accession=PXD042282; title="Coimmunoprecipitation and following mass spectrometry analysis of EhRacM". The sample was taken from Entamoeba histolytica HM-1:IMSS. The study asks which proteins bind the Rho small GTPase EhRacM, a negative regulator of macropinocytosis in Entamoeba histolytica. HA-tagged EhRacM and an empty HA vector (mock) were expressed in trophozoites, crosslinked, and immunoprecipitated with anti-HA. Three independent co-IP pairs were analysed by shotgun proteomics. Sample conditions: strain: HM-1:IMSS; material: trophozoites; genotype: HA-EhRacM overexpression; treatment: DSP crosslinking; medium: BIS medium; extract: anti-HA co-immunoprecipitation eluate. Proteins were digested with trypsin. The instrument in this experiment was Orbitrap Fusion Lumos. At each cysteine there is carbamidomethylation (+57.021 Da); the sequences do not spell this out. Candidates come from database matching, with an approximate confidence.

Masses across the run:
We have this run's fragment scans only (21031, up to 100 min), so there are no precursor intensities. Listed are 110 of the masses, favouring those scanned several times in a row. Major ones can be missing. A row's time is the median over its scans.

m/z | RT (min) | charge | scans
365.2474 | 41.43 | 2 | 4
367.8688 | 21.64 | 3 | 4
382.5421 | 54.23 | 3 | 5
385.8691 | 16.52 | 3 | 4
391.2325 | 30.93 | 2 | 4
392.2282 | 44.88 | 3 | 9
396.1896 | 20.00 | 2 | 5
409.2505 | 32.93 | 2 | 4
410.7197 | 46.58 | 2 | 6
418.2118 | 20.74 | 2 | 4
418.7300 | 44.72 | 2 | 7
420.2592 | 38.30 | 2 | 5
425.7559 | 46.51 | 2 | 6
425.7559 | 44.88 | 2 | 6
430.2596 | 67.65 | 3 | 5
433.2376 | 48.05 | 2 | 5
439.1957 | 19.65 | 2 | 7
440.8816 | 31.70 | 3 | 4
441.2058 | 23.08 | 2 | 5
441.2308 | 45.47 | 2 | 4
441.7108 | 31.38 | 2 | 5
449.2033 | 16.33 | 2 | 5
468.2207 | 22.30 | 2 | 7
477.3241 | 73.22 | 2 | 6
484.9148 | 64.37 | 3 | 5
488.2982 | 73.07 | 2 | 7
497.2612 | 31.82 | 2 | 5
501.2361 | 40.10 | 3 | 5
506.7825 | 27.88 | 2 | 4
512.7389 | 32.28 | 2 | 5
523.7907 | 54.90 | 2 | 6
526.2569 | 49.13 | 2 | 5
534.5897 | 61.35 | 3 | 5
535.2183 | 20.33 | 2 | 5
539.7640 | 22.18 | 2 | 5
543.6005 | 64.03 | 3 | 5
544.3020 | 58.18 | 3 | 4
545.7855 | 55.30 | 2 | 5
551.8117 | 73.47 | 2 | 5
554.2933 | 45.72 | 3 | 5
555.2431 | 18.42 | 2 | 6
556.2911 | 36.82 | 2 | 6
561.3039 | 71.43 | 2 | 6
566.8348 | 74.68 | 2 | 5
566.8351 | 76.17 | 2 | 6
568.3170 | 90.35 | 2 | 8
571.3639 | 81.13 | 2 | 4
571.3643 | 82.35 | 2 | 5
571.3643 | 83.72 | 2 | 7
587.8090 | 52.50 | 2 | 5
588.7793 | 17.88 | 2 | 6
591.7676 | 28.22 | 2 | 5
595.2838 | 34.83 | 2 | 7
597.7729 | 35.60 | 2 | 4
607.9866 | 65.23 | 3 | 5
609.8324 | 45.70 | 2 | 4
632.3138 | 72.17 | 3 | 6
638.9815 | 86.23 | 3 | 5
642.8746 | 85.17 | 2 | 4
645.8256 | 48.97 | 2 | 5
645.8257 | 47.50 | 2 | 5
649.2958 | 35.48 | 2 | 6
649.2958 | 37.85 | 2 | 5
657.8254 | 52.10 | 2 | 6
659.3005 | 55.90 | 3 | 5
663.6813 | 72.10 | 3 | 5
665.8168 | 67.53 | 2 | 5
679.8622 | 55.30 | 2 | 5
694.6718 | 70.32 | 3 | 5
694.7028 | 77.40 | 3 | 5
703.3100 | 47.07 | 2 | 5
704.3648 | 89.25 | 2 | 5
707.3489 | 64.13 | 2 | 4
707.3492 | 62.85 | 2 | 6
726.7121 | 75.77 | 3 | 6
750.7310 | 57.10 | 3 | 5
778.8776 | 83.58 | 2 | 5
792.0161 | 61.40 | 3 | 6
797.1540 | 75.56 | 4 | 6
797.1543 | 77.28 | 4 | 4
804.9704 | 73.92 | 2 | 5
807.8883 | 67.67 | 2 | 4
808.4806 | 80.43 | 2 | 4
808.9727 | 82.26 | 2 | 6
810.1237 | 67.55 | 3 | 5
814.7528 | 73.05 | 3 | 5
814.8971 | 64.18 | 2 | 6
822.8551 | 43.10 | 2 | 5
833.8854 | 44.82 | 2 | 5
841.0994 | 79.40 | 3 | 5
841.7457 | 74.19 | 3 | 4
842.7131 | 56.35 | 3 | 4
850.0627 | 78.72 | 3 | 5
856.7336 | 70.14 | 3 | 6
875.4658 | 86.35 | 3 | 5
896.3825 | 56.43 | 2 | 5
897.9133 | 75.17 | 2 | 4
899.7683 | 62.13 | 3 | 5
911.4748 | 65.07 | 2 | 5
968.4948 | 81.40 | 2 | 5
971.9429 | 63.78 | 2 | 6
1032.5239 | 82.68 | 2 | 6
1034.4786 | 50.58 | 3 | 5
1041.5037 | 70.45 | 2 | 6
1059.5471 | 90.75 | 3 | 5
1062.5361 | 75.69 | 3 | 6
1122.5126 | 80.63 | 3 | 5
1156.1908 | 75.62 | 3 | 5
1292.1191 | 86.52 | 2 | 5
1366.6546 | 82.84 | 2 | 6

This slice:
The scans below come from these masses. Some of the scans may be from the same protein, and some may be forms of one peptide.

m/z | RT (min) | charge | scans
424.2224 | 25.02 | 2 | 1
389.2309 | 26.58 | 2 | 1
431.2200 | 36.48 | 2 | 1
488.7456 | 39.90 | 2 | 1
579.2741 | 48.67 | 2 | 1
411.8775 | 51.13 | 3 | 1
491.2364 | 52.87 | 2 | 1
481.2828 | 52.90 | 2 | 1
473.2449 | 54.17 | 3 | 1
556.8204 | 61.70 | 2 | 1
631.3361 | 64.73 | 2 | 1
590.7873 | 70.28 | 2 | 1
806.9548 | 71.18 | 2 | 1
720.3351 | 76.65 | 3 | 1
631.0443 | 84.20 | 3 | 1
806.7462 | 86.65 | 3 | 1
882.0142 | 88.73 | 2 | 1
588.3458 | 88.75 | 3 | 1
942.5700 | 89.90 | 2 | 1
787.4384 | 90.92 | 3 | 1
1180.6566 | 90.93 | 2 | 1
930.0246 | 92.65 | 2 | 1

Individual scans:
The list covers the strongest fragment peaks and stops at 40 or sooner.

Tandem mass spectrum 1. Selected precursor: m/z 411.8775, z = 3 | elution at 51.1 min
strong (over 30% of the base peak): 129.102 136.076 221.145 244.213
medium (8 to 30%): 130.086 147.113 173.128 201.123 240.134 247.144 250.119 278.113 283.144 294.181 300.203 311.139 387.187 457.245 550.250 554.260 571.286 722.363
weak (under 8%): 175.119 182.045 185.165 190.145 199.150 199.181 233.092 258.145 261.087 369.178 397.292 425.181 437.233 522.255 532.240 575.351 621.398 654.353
Ion assignments: {"147.113": "y1 +K", "294.181": "y2 +F", "457.245": "y3 +Y", "571.286": "y4 +N", "258.145": "b2 +KE", "387.187": "b3 +E", "550.250": "b4 +Y", "129.102": "y1-H2O", "130.086": "y1-NH3", "554.260": "y4-NH3", "240.134": "b2-H2O", "369.178": "b3-H2O", "532.240": "b4-H2O", "522.255": "a4", "250.119": "NY-CO internal", "278.113": "NY internal", "283.144": "YF-CO internal", "311.139": "YF internal", "425.181": "NYF internal", "136.076": "immonium Y"}
Leading candidate: KEEYINYFK, probability 99%
From: HEAT repeat domain containing protein (EHI_124870, C4M981)

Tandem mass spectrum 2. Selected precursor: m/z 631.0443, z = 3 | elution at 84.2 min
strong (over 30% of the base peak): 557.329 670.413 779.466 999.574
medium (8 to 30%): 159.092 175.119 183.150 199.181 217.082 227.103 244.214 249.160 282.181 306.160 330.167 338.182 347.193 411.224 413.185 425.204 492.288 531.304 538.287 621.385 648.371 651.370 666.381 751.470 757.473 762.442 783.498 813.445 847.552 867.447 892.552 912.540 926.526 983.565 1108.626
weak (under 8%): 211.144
Ion assignments: {"347.193": "y3 +AEK", "557.329": "y5 +PL", "670.413": "y6 +L", "783.498": "y7 +I", "912.540": "y8 +E", "999.574": "y9 +S", "666.381": "b6", "779.466": "b7 +I", "892.552": "b8 +I", "1108.626": "b10 +SE", "330.167": "y3-NH3", "648.371": "b6-H2O", "762.442": "b7-NH3", "751.470": "a7", "183.150": "IP-CO internal", "211.144": "IP internal", "217.082": "SE internal", "227.103": "PE internal", "282.181": "PLA internal", "411.224": "PLAE internal", "425.204": "PPET internal", "538.287": "PPETI internal", "651.370": "PPETII internal"}
Leading candidate: KIPPETIISEILPLAEK, probability 99%
From: HEAT repeat domain containing protein (EHI_124870, C4M981)

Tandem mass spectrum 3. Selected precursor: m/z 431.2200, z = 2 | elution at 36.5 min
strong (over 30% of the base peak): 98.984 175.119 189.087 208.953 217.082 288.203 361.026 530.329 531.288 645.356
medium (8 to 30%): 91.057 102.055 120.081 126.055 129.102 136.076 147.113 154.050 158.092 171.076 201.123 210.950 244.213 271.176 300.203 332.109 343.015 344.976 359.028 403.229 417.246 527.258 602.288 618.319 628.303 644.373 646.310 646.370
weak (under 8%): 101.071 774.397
Ion assignments: {"175.119": "y1 +R", "288.203": "y2 +I", "417.246": "y3 +E", "530.329": "y4 +I", "645.356": "y5 +D", "774.397": "y6 +E", "217.082": "b2 +SE", "332.109": "b3 +D", "158.092": "y1-NH3", "271.176": "y2-NH3", "189.087": "a2", "102.055": "immonium E"}
Leading candidate: SEDIEIR, probability 99%
From: HEAT repeat domain containing protein (EHI_124870, C4M981)

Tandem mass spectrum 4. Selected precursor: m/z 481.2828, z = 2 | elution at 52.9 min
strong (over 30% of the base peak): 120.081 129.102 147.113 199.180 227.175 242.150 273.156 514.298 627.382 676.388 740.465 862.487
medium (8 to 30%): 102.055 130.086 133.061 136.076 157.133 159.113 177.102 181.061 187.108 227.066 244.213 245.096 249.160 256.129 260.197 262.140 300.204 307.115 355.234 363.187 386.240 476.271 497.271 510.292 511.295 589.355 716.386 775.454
Ion assignments: {"147.113": "y1 +K", "262.140": "y2 +D", "363.187": "y3 +T", "476.271": "y4 +L", "589.355": "y5 +I", "676.388": "y6 +S", "775.454": "y7 +V", "862.487": "y8 +S", "187.108": "b2 +VS", "129.102": "y1-H2O", "130.086": "y1-NH3", "159.113": "a2"}
Leading candidate: VSVSILTDK, probability 99%
From: HEAT repeat domain containing protein (EHI_124870, C4M981)

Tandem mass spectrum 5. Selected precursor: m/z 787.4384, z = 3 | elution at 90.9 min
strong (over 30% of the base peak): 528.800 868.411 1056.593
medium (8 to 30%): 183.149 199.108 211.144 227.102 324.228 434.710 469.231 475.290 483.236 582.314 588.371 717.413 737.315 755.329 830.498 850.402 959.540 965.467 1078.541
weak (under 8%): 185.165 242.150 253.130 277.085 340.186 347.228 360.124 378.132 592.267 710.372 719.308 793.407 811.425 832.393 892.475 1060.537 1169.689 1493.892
Ion assignments: {"347.228": "y3 +TVK", "475.290": "y4 +Q", "588.371": "y5 +I", "717.413": "y6 +E", "830.498": "y7 +L", "959.540": "y8 +E", "1056.593": "y9 +P", "528.800": "y9^2", "277.085": "b2 +M[+15.9949]E", "378.132": "b3 +T", "592.267": "b5 +LT", "755.329": "b6 +Y", "868.411": "b7 +L", "965.467": "b8 +P", "1078.541": "b9 +I", "360.124": "b3-H2O", "737.315": "b6-H2O", "850.402": "b7-H2O", "1060.537": "b9-H2O", "183.149": "LP-CO internal", "199.108": "PE-CO internal", "211.144": "LP internal", "227.102": "PE internal", "242.150": "IQ internal", "324.228": "LPI internal", "340.186": "LPE internal", "469.231": "PELE internal", "582.314": "PELEI internal", "710.372": "PELEIQ internal"}
Leading candidate: M[+15.9949]ETLTYLPILLPELEIQTVK, probability 99%
From: HEAT repeat domain containing protein (EHI_124870, C4M981)

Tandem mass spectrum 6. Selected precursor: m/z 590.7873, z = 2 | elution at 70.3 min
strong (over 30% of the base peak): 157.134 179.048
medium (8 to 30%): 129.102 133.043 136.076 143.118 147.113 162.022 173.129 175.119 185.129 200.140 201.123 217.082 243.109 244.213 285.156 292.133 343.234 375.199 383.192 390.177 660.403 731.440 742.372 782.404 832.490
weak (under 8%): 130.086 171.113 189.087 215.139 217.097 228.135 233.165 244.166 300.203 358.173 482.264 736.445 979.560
Ion assignments: {"179.048": "y1 +C", "292.133": "y2 +L", "185.129": "b2 +AI", "742.372": "b7", "383.192": "b4-H2O", "482.264": "b5-H2O", "157.134": "a2", "390.177": "NQF internal", "133.043": "immonium C(cam)"}
Leading candidate: AIESVNQFLC, probability 90%
From: HEAT repeat domain containing protein (EHI_124870, C4M981)
Likely interfering peptide: SLFTATAISLR, charge 2, m/z 590.34; its peaks: y1 175.119, b2 201.123, y6 660.403, y7 731.440, y8 832.490, y9 979.560

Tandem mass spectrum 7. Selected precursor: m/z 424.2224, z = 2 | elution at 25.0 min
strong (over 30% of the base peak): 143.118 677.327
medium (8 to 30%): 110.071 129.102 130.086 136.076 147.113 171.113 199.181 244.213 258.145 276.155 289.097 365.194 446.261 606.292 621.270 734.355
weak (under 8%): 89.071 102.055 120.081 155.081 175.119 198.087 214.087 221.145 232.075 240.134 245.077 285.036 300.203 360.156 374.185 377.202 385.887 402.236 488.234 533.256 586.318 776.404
Ion assignments: {"147.113": "y1 +K", "276.155": "y2 +E", "446.261": "y4 +GI", "606.292": "y5 +C", "677.327": "y6 +A", "776.404": "y7 +V", "171.113": "b2 +AV", "129.102": "y1-H2O", "130.086": "y1-NH3", "258.145": "y2-H2O", "143.118": "a2", "232.075": "AC internal", "289.097": "ACG internal", "102.055": "immonium E"}
Leading candidate: AVACGIEK, probability 99%
From: HEAT repeat domain containing protein (EHI_124870, C4M981)

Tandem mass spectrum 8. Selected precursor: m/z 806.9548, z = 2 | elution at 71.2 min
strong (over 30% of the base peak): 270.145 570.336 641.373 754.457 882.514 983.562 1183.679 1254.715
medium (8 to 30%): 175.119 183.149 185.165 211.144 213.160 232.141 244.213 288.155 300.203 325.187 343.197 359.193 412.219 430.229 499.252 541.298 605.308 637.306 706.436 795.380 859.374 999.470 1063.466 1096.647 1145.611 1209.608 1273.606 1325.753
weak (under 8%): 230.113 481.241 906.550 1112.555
Ion assignments: {"175.119": "y1 +R", "232.141": "y2 +G", "570.336": "y5 +PQI", "641.373": "y6 +A", "754.457": "y7 +I", "882.514": "y8 +Q", "983.562": "y9 +T", "1096.647": "y10 +I", "1183.679": "y11 +S", "1254.715": "y12 +A", "1325.753": "y13 +A", "288.155": "b3 +SSL", "359.193": "b4 +A", "430.229": "b5 +A", "270.145": "b3-H2O", "412.219": "b5-H2O", "499.252": "b6-H2O", "230.113": "TQ internal", "325.187": "ITQ-H2O internal", "343.197": "ITQ internal"}
Leading candidate: SSLAASITQIAPQIGR, probability 99%
From: HEAT repeat domain containing protein (EHI_124870, C4M981)

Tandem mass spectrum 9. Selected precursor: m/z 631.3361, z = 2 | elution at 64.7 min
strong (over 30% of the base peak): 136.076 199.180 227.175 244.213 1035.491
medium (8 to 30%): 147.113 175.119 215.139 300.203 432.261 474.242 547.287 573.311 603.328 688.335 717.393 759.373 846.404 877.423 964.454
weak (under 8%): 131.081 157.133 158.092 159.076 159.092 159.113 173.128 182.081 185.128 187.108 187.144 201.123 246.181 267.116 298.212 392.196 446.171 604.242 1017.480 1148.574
Ion assignments: {"147.113": "y1 +K", "246.181": "y2 +V", "432.261": "y3 +W", "547.287": "y4 +D", "717.393": "y6 +GI", "877.423": "y7 +C", "964.454": "y8 +S", "1035.491": "y9 +A", "1148.574": "y10 +I", "227.175": "b2 +LI", "298.212": "b3 +A", "1017.480": "y9-H2O", "199.180": "a2", "131.081": "AS-CO internal", "157.133": "IA-CO internal", "159.076": "AS internal", "185.128": "IA internal", "446.171": "CGID internal", "159.092": "immonium W"}
Leading candidate: LIASCGIDWVK, probability 99%
From: HEAT repeat domain containing protein (EHI_124870, C4M981)

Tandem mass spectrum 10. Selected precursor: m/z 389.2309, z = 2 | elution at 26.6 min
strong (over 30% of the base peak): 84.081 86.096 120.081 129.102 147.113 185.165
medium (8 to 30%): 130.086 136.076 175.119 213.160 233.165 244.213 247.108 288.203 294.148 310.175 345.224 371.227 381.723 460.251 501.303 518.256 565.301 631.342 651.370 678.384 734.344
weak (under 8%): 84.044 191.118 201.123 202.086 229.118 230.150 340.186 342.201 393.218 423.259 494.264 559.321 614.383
Ion assignments: {"147.113": "y1 +K", "294.148": "y2 +M[+15.9949]", "393.218": "y3 +V", "494.264": "y4 +T", "565.301": "y5 +A", "678.384": "y6 +L", "213.160": "b2 +VL", "631.342": "b6", "129.102": "y1-H2O", "130.086": "y1-NH3", "230.150": "y2-CH4SO", "501.303": "y5-CH4SO", "614.383": "y6-CH4SO", "185.165": "a2", "84.081": "immonium K-NH3", "86.096": "immonium L/I"}
Leading candidate: VLATVM[+15.9949]K, probability 99%
From: HEAT repeat domain containing protein (EHI_124870, C4M981)

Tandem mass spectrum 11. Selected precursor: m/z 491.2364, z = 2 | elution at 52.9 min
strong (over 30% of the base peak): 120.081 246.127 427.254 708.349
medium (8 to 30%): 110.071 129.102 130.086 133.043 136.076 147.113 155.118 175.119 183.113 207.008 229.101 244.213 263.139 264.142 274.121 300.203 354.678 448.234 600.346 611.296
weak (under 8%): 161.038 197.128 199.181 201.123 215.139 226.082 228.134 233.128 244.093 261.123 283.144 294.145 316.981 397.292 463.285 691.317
Ion assignments: {"175.119": "y1 +R", "448.234": "y3 +LC", "611.296": "y4 +Y", "708.349": "y5 +P", "354.678": "y5^2", "274.121": "b2 +CL", "691.317": "y5-NH3", "133.043": "a1", "246.127": "a2", "233.128": "PY-CO internal", "261.123": "PY internal", "136.076": "immonium Y"}
Leading candidate: CLPYLCR, probability 60%
From: HEAT repeat domain containing protein (EHI_124870, C4M981), if the peptide is right

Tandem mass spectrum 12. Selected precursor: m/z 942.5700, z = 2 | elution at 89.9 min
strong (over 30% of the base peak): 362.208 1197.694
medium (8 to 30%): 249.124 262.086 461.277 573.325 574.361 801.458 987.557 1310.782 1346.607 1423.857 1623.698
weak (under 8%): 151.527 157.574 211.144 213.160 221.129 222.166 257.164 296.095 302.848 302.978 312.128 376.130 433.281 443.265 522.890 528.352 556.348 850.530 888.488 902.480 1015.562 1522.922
Ion assignments: {"801.458": "y7", "888.488": "y8 +S", "987.557": "y9 +V", "1197.694": "y11 +PL", "1310.782": "y12 +L", "1423.857": "y13 +I", "1522.922": "y14 +V", "249.124": "b2 +TF", "362.208": "b3 +I", "461.277": "b4 +V", "574.361": "b5 +I", "443.265": "b4-H2O", "556.348": "b5-H2O", "221.129": "a2", "433.281": "a4", "211.144": "LP internal", "213.160": "IV internal"}
Leading candidate: TFIVILPLVSGNIIQTR, probability 99%
From: HEAT repeat domain containing protein (EHI_124870, C4M981)

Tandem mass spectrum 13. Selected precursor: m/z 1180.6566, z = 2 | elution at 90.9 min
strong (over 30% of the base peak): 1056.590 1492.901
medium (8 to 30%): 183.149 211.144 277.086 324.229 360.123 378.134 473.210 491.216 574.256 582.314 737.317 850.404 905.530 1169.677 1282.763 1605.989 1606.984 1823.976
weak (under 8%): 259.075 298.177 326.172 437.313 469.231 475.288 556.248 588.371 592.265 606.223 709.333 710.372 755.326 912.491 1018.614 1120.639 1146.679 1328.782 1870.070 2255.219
The same neutral mass as scan 5, at another charge and at about the same time. Shared peaks include that scan's b2, b3, b5, b6, y4, y5 and y9.
Ion assignments: {"475.288": "y4", "588.371": "y5 +I", "1056.590": "y9", "1169.677": "y10 +L", "1282.763": "y11 +L", "1492.901": "y13 +PI", "1605.989": "y14 +L", "277.086": "b2 +M[+15.9949]E", "378.134": "b3 +T", "491.216": "b4 +L", "592.265": "b5 +T", "755.326": "b6 +Y", "259.075": "b2-H2O", "360.123": "b3-H2O", "473.210": "b4-H2O", "574.256": "b5-H2O", "737.317": "b6-H2O", "850.404": "b7-H2O", "183.149": "LP-CO internal", "211.144": "LP internal", "324.229": "LPI internal", "437.313": "LPIL internal", "469.231": "PELE internal", "582.314": "PELEI internal", "710.372": "PELEIQ internal", "1606.984": "y14 iso1"}
Leading candidate: M[+15.9949]ETLTYLPILLPELEIQTVK, probability 99%
From: HEAT repeat domain containing protein (EHI_124870, C4M981)

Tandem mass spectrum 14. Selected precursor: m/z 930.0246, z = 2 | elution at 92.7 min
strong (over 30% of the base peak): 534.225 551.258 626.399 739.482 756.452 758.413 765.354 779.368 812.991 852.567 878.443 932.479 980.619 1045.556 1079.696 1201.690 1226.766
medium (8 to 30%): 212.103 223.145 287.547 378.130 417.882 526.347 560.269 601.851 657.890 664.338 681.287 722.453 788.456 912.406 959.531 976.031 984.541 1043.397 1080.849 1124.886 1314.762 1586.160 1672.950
Ion assignments: {"626.399": "y5", "739.482": "y6 +I", "852.567": "y7 +I", "980.619": "y8 +Q", "1079.696": "y9 +V", "1226.766": "y10 +F", "722.453": "y6-NH3", "378.130": "DDF internal"}
Leading candidate: VGVDDFFVQIIPILQR, probability 90%
From: Importin beta-3 family protein, putative (EHI_081250, C4M5B0)

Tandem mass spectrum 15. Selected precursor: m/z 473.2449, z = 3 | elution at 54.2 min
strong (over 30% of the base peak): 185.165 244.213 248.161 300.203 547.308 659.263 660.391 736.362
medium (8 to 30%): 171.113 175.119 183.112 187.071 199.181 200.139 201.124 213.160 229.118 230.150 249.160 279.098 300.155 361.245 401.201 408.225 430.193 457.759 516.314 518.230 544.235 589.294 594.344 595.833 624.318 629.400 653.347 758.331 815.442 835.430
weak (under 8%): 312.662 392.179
Ion assignments: {"248.161": "y2 +TK", "361.245": "y3 +L", "547.308": "y5 +GE", "660.391": "y6 +L", "544.235": "b5", "659.263": "b6 +D", "758.331": "b7 +V", "230.150": "y2-H2O", "300.155": "LGE internal", "401.201": "GELT internal", "430.193": "DKDA internal"}
Leading candidate: NDKDADVLGELTK, probability 99%
From: HEAT repeat domain containing protein (EHI_124870, C4M981)

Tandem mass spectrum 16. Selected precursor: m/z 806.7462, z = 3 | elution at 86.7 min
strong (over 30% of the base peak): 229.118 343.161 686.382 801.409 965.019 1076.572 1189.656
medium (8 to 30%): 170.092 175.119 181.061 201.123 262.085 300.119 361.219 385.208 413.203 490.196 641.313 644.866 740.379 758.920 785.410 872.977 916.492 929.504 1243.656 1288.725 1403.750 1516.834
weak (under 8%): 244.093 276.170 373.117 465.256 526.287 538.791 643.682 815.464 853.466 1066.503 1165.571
Ion assignments: {"175.119": "y1 +R", "361.219": "y3 +SV", "686.382": "y6 +PID", "801.409": "y7 +D", "929.504": "y8 +K", "465.256": "y8^2", "1076.572": "y9 +F", "538.791": "y9^2", "1189.656": "y10 +L", "1288.725": "y11 +V", "644.866": "y11^2", "1403.750": "y12 +D", "1516.834": "y13 +I", "758.920": "y13^2", "815.464": "y14^2 +I", "872.977": "y15^2 +D", "916.492": "y16^2 +S", "965.019": "y17^2 +P", "229.118": "b2 +VE", "343.161": "b3 +N", "490.196": "b4 +M[+15.9949]", "1066.503": "b10-CH4SO", "1165.571": "b11-CH4SO", "201.123": "a2", "785.410": "p-CH4SO^3", "244.093": "EN internal", "262.085": "NM[+15.9949] internal", "276.170": "FK internal", "300.119": "PSD internal", "413.203": "PSDI internal", "526.287": "PSDII internal", "641.313": "PSDIID internal"}
Leading candidate: VENM[+15.9949]PSDIIDVLFKDPIDSVR, probability 99%
From: HEAT repeat domain containing protein (EHI_124870, C4M981)

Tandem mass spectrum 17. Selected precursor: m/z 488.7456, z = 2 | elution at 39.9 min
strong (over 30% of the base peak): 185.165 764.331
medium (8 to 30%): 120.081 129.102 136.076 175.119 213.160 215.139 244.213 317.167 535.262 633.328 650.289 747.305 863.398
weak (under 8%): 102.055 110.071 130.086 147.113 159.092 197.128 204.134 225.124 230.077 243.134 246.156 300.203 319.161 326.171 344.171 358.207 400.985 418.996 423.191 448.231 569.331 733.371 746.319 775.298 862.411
Ion assignments: {"175.119": "y1 +R", "448.231": "y3 +SW", "535.262": "y4 +S", "650.289": "y5 +D", "764.331": "y6 +N", "863.398": "y7 +V", "213.160": "b2 +LV", "344.171": "y2-NH3", "746.319": "y6-H2O", "747.305": "y6-NH3", "185.165": "a2", "230.077": "ND internal", "159.092": "immonium W"}
Leading candidate: LVNDSSWR, probability 99%
From: HEAT repeat domain containing protein (EHI_124870, C4M981)

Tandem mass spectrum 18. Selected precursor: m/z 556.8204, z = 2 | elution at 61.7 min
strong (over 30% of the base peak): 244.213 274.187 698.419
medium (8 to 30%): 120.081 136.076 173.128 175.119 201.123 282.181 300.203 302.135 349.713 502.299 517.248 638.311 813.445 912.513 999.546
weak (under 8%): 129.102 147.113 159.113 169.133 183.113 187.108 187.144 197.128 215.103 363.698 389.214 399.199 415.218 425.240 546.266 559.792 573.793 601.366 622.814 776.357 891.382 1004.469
Ion assignments: {"175.119": "y1 +R", "274.187": "y2 +V", "389.214": "y3 +D", "502.299": "y4 +I", "601.366": "y5 +V", "698.419": "y6 +P", "349.713": "y6^2", "813.445": "y7 +D", "912.513": "y8 +V", "999.546": "y9 +S", "201.123": "b2 +LS", "415.218": "b4 +VD", "183.113": "b2-H2O", "282.181": "b3-H2O", "173.128": "a2", "159.113": "SV-CO internal", "169.133": "PV-CO internal", "187.108": "SV internal", "197.128": "PV internal", "215.103": "VD internal", "302.135": "SVD internal", "425.240": "DPVI internal"}
Leading candidate: LSVDPVIDVR, probability 99%
From: HEAT repeat domain containing protein (EHI_124870, C4M981)
Likely interfering peptide: NPTIIQLDTEFHDK, charge 3, m/z 557.62; its peaks: y1 147.113, y3 399.199, y4 546.266, y6 776.357, y7 891.382, y8 1004.469

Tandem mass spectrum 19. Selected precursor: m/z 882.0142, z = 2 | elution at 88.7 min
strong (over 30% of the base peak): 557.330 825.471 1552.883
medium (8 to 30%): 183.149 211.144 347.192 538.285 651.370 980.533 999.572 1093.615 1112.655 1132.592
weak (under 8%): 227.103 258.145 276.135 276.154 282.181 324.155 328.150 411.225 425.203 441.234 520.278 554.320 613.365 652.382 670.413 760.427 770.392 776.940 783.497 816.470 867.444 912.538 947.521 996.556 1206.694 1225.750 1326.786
Against scan 2, this peptide measures about 128.10 Da lighter. The peaks in common include scan 2's y3, y5, y6, y7, y8 and y9. Moved by the same mass: scan 2's b6 to 538.285 (b5 here), b7 to 651.370 (b6 here), b10 to 980.533 (b9 here).
Ion assignments: {"276.154": "y2 +EK", "347.192": "y3 +A", "557.330": "y5 +PL", "670.413": "y6 +L", "783.497": "y7 +I", "912.538": "y8 +E", "999.572": "y9 +S", "1112.655": "y10 +I", "1225.750": "y11 +I", "1326.786": "y12 +T", "1552.883": "y14 +PE", "776.940": "y14^2", "825.471": "y15^2 +P", "211.144": "b2 +IP", "538.285": "b5 +PET", "651.370": "b6 +I", "980.533": "b9 +ISE", "1093.615": "b10 +I", "1206.694": "b11 +L", "258.145": "y2-H2O", "816.470": "y15-H2O^2", "520.278": "b5-H2O", "183.149": "a2", "227.103": "PE internal", "282.181": "PLA internal", "324.155": "PPE internal", "328.150": "PET internal", "411.225": "PLAE internal", "425.203": "PPET internal", "441.234": "PETI internal", "554.320": "PETII internal"}
Leading candidate: IPPETIISEILPLAEK, probability 99%
From: HEAT repeat domain containing protein (EHI_124870, C4M981)

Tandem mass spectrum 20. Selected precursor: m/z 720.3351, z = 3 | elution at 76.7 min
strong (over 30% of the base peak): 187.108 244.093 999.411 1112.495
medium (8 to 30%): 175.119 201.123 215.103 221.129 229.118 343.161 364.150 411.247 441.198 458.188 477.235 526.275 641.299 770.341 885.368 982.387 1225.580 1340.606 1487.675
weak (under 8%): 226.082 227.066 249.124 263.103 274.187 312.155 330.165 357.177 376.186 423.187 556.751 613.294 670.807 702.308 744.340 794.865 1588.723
Ion assignments: {"175.119": "y1 +R", "274.187": "y2 +V", "411.247": "y3 +H", "526.275": "y4 +D", "641.299": "y5 +D", "770.341": "y6 +E", "885.368": "y7 +D", "999.411": "y8 +N", "1112.495": "y9 +L", "556.751": "y9^2", "1225.580": "y10 +L", "613.294": "y10^2", "1340.606": "y11 +D", "670.807": "y11^2", "1487.675": "y12 +F", "744.340": "y12^2", "1588.723": "y13 +T", "794.865": "y13^2", "215.103": "b2 +DV", "343.161": "b3 +Q", "458.188": "b4 +D", "982.387": "y8-NH3", "187.108": "a2", "201.123": "DI-CO internal", "221.129": "TF-CO internal", "229.118": "DI internal", "244.093": "QD internal", "249.124": "TF internal", "263.103": "FD internal", "312.155": "DIT-H2O internal", "330.165": "DIT internal", "357.177": "QDI internal", "364.150": "TFD internal", "376.186": "FDL internal", "477.235": "DITF internal"}
Leading candidate: DVQDITFDLLNDEDDHVR, probability 99%
From: HEAT repeat domain containing protein (EHI_124870, C4M981)

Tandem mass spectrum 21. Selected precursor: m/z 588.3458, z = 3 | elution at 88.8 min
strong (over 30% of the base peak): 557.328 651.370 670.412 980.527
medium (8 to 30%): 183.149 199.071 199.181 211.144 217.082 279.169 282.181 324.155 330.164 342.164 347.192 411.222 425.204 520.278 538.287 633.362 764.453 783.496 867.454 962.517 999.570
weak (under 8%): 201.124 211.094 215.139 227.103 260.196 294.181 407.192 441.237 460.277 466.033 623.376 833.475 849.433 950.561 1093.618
Same neutral mass as scan 19, at another charge and at about the same time. Recurring here: that scan's b6, b9, b10, y3, y5, y6, y7 and y9.
Ion assignments: {"347.192": "y3 +AEK", "460.277": "y4 +L", "557.328": "y5 +P", "279.169": "y5^2", "670.412": "y6 +L", "783.496": "y7 +I", "999.570": "y9 +SE", "211.144": "b2 +IP", "538.287": "b5 +PET", "651.370": "b6 +I", "764.453": "b7 +I", "980.527": "b9 +SE", "1093.618": "b10 +I", "330.164": "y3-NH3", "520.278": "b5-H2O", "633.362": "b6-H2O", "833.475": "b8-H2O", "962.517": "b9-H2O", "183.149": "a2", "623.376": "a6", "199.071": "SE-H2O internal", "201.124": "IS internal", "215.139": "TI internal", "217.082": "SE internal", "227.103": "PE internal", "282.181": "PLA internal", "324.155": "PPE internal", "411.222": "PLAE internal", "425.204": "PPET internal", "441.237": "PETI internal"}
Leading candidate: IPPETIISEILPLAEK, probability 99%
From: HEAT repeat domain containing protein (EHI_124870, C4M981)

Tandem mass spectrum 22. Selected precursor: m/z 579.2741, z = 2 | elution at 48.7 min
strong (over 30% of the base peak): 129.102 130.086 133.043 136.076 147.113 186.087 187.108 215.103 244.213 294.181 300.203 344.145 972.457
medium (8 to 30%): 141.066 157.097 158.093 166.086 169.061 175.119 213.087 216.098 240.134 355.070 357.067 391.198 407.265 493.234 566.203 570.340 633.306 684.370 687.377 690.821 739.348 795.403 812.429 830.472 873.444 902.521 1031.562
Ion assignments: {"147.113": "y1 +K", "294.181": "y2 +F", "407.265": "y3 +L", "684.370": "y5 +NY", "812.429": "y6 +Q", "972.457": "y7 +C", "186.087": "b2 +AN", "129.102": "y1-H2O", "130.086": "y1-NH3", "795.403": "y6-NH3", "169.061": "b2-NH3", "158.093": "a2", "391.198": "NYL internal", "566.203": "CQNY internal", "133.043": "immonium C(cam)", "136.076": "immonium Y"}
Leading candidate: ANCQNYLFK, probability 99%
From: HEAT repeat domain containing protein (EHI_124870, C4M981)

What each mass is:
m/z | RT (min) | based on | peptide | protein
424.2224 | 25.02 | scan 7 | AVACGIEK | HEAT repeat domain containing protein (C4M981)
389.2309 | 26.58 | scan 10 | VLATVM[+15.9949]K | HEAT repeat domain containing protein (C4M981)
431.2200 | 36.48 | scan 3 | SEDIEIR | HEAT repeat domain containing protein (C4M981)
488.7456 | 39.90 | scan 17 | LVNDSSWR | HEAT repeat domain containing protein (C4M981)
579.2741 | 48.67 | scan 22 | ANCQNYLFK | HEAT repeat domain containing protein (C4M981)
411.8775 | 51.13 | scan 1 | KEEYINYFK | HEAT repeat domain containing protein (C4M981)
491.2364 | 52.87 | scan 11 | CLPYLCR (uncertain) | HEAT repeat domain containing protein (C4M981), if the peptide is right
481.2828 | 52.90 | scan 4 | VSVSILTDK | HEAT repeat domain containing protein (C4M981)
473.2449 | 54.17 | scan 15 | NDKDADVLGELTK | HEAT repeat domain containing protein (C4M981)
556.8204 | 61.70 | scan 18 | LSVDPVIDVR | HEAT repeat domain containing protein (C4M981)
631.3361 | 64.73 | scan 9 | LIASCGIDWVK | HEAT repeat domain containing protein (C4M981)
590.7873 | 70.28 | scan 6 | AIESVNQFLC | HEAT repeat domain containing protein (C4M981)
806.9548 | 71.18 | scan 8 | SSLAASITQIAPQIGR | HEAT repeat domain containing protein (C4M981)
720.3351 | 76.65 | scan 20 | DVQDITFDLLNDEDDHVR | HEAT repeat domain containing protein (C4M981)
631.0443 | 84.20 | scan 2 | KIPPETIISEILPLAEK | HEAT repeat domain containing protein (C4M981)
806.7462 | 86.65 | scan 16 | VENM[+15.9949]PSDIIDVLFKDPIDSVR | HEAT repeat domain containing protein (C4M981)
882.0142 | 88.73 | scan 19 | IPPETIISEILPLAEK | HEAT repeat domain containing protein (C4M981)
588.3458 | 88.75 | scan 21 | IPPETIISEILPLAEK | HEAT repeat domain containing protein (C4M981)
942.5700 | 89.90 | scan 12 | TFIVILPLVSGNIIQTR | HEAT repeat domain containing protein (C4M981)
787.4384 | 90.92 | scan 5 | M[+15.9949]ETLTYLPILLPELEIQTVK | HEAT repeat domain containing protein (C4M981)
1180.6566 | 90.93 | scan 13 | M[+15.9949]ETLTYLPILLPELEIQTVK | HEAT repeat domain containing protein (C4M981)
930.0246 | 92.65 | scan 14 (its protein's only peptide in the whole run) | VGVDDFFVQIIPILQR | Importin beta-3 family protein, putative (C4M5B0) (rests on one peptide)

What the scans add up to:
- Scans 1, 2, 3, 4, 5, 6, 7, 8, 9, 10, 12, 13, 15, 16, 17, 18, 19, 20, 21 and 22: 18 peptides of HEAT repeat domain containing protein (EHI_124870, C4M981). These scans cover residues 15-41, 164-192, 205-213, 246-263, 276-327, 364-378, 404-412, 427-437, 501-517 and 527-549 of its 549 residues. Scan 11 may belong here too.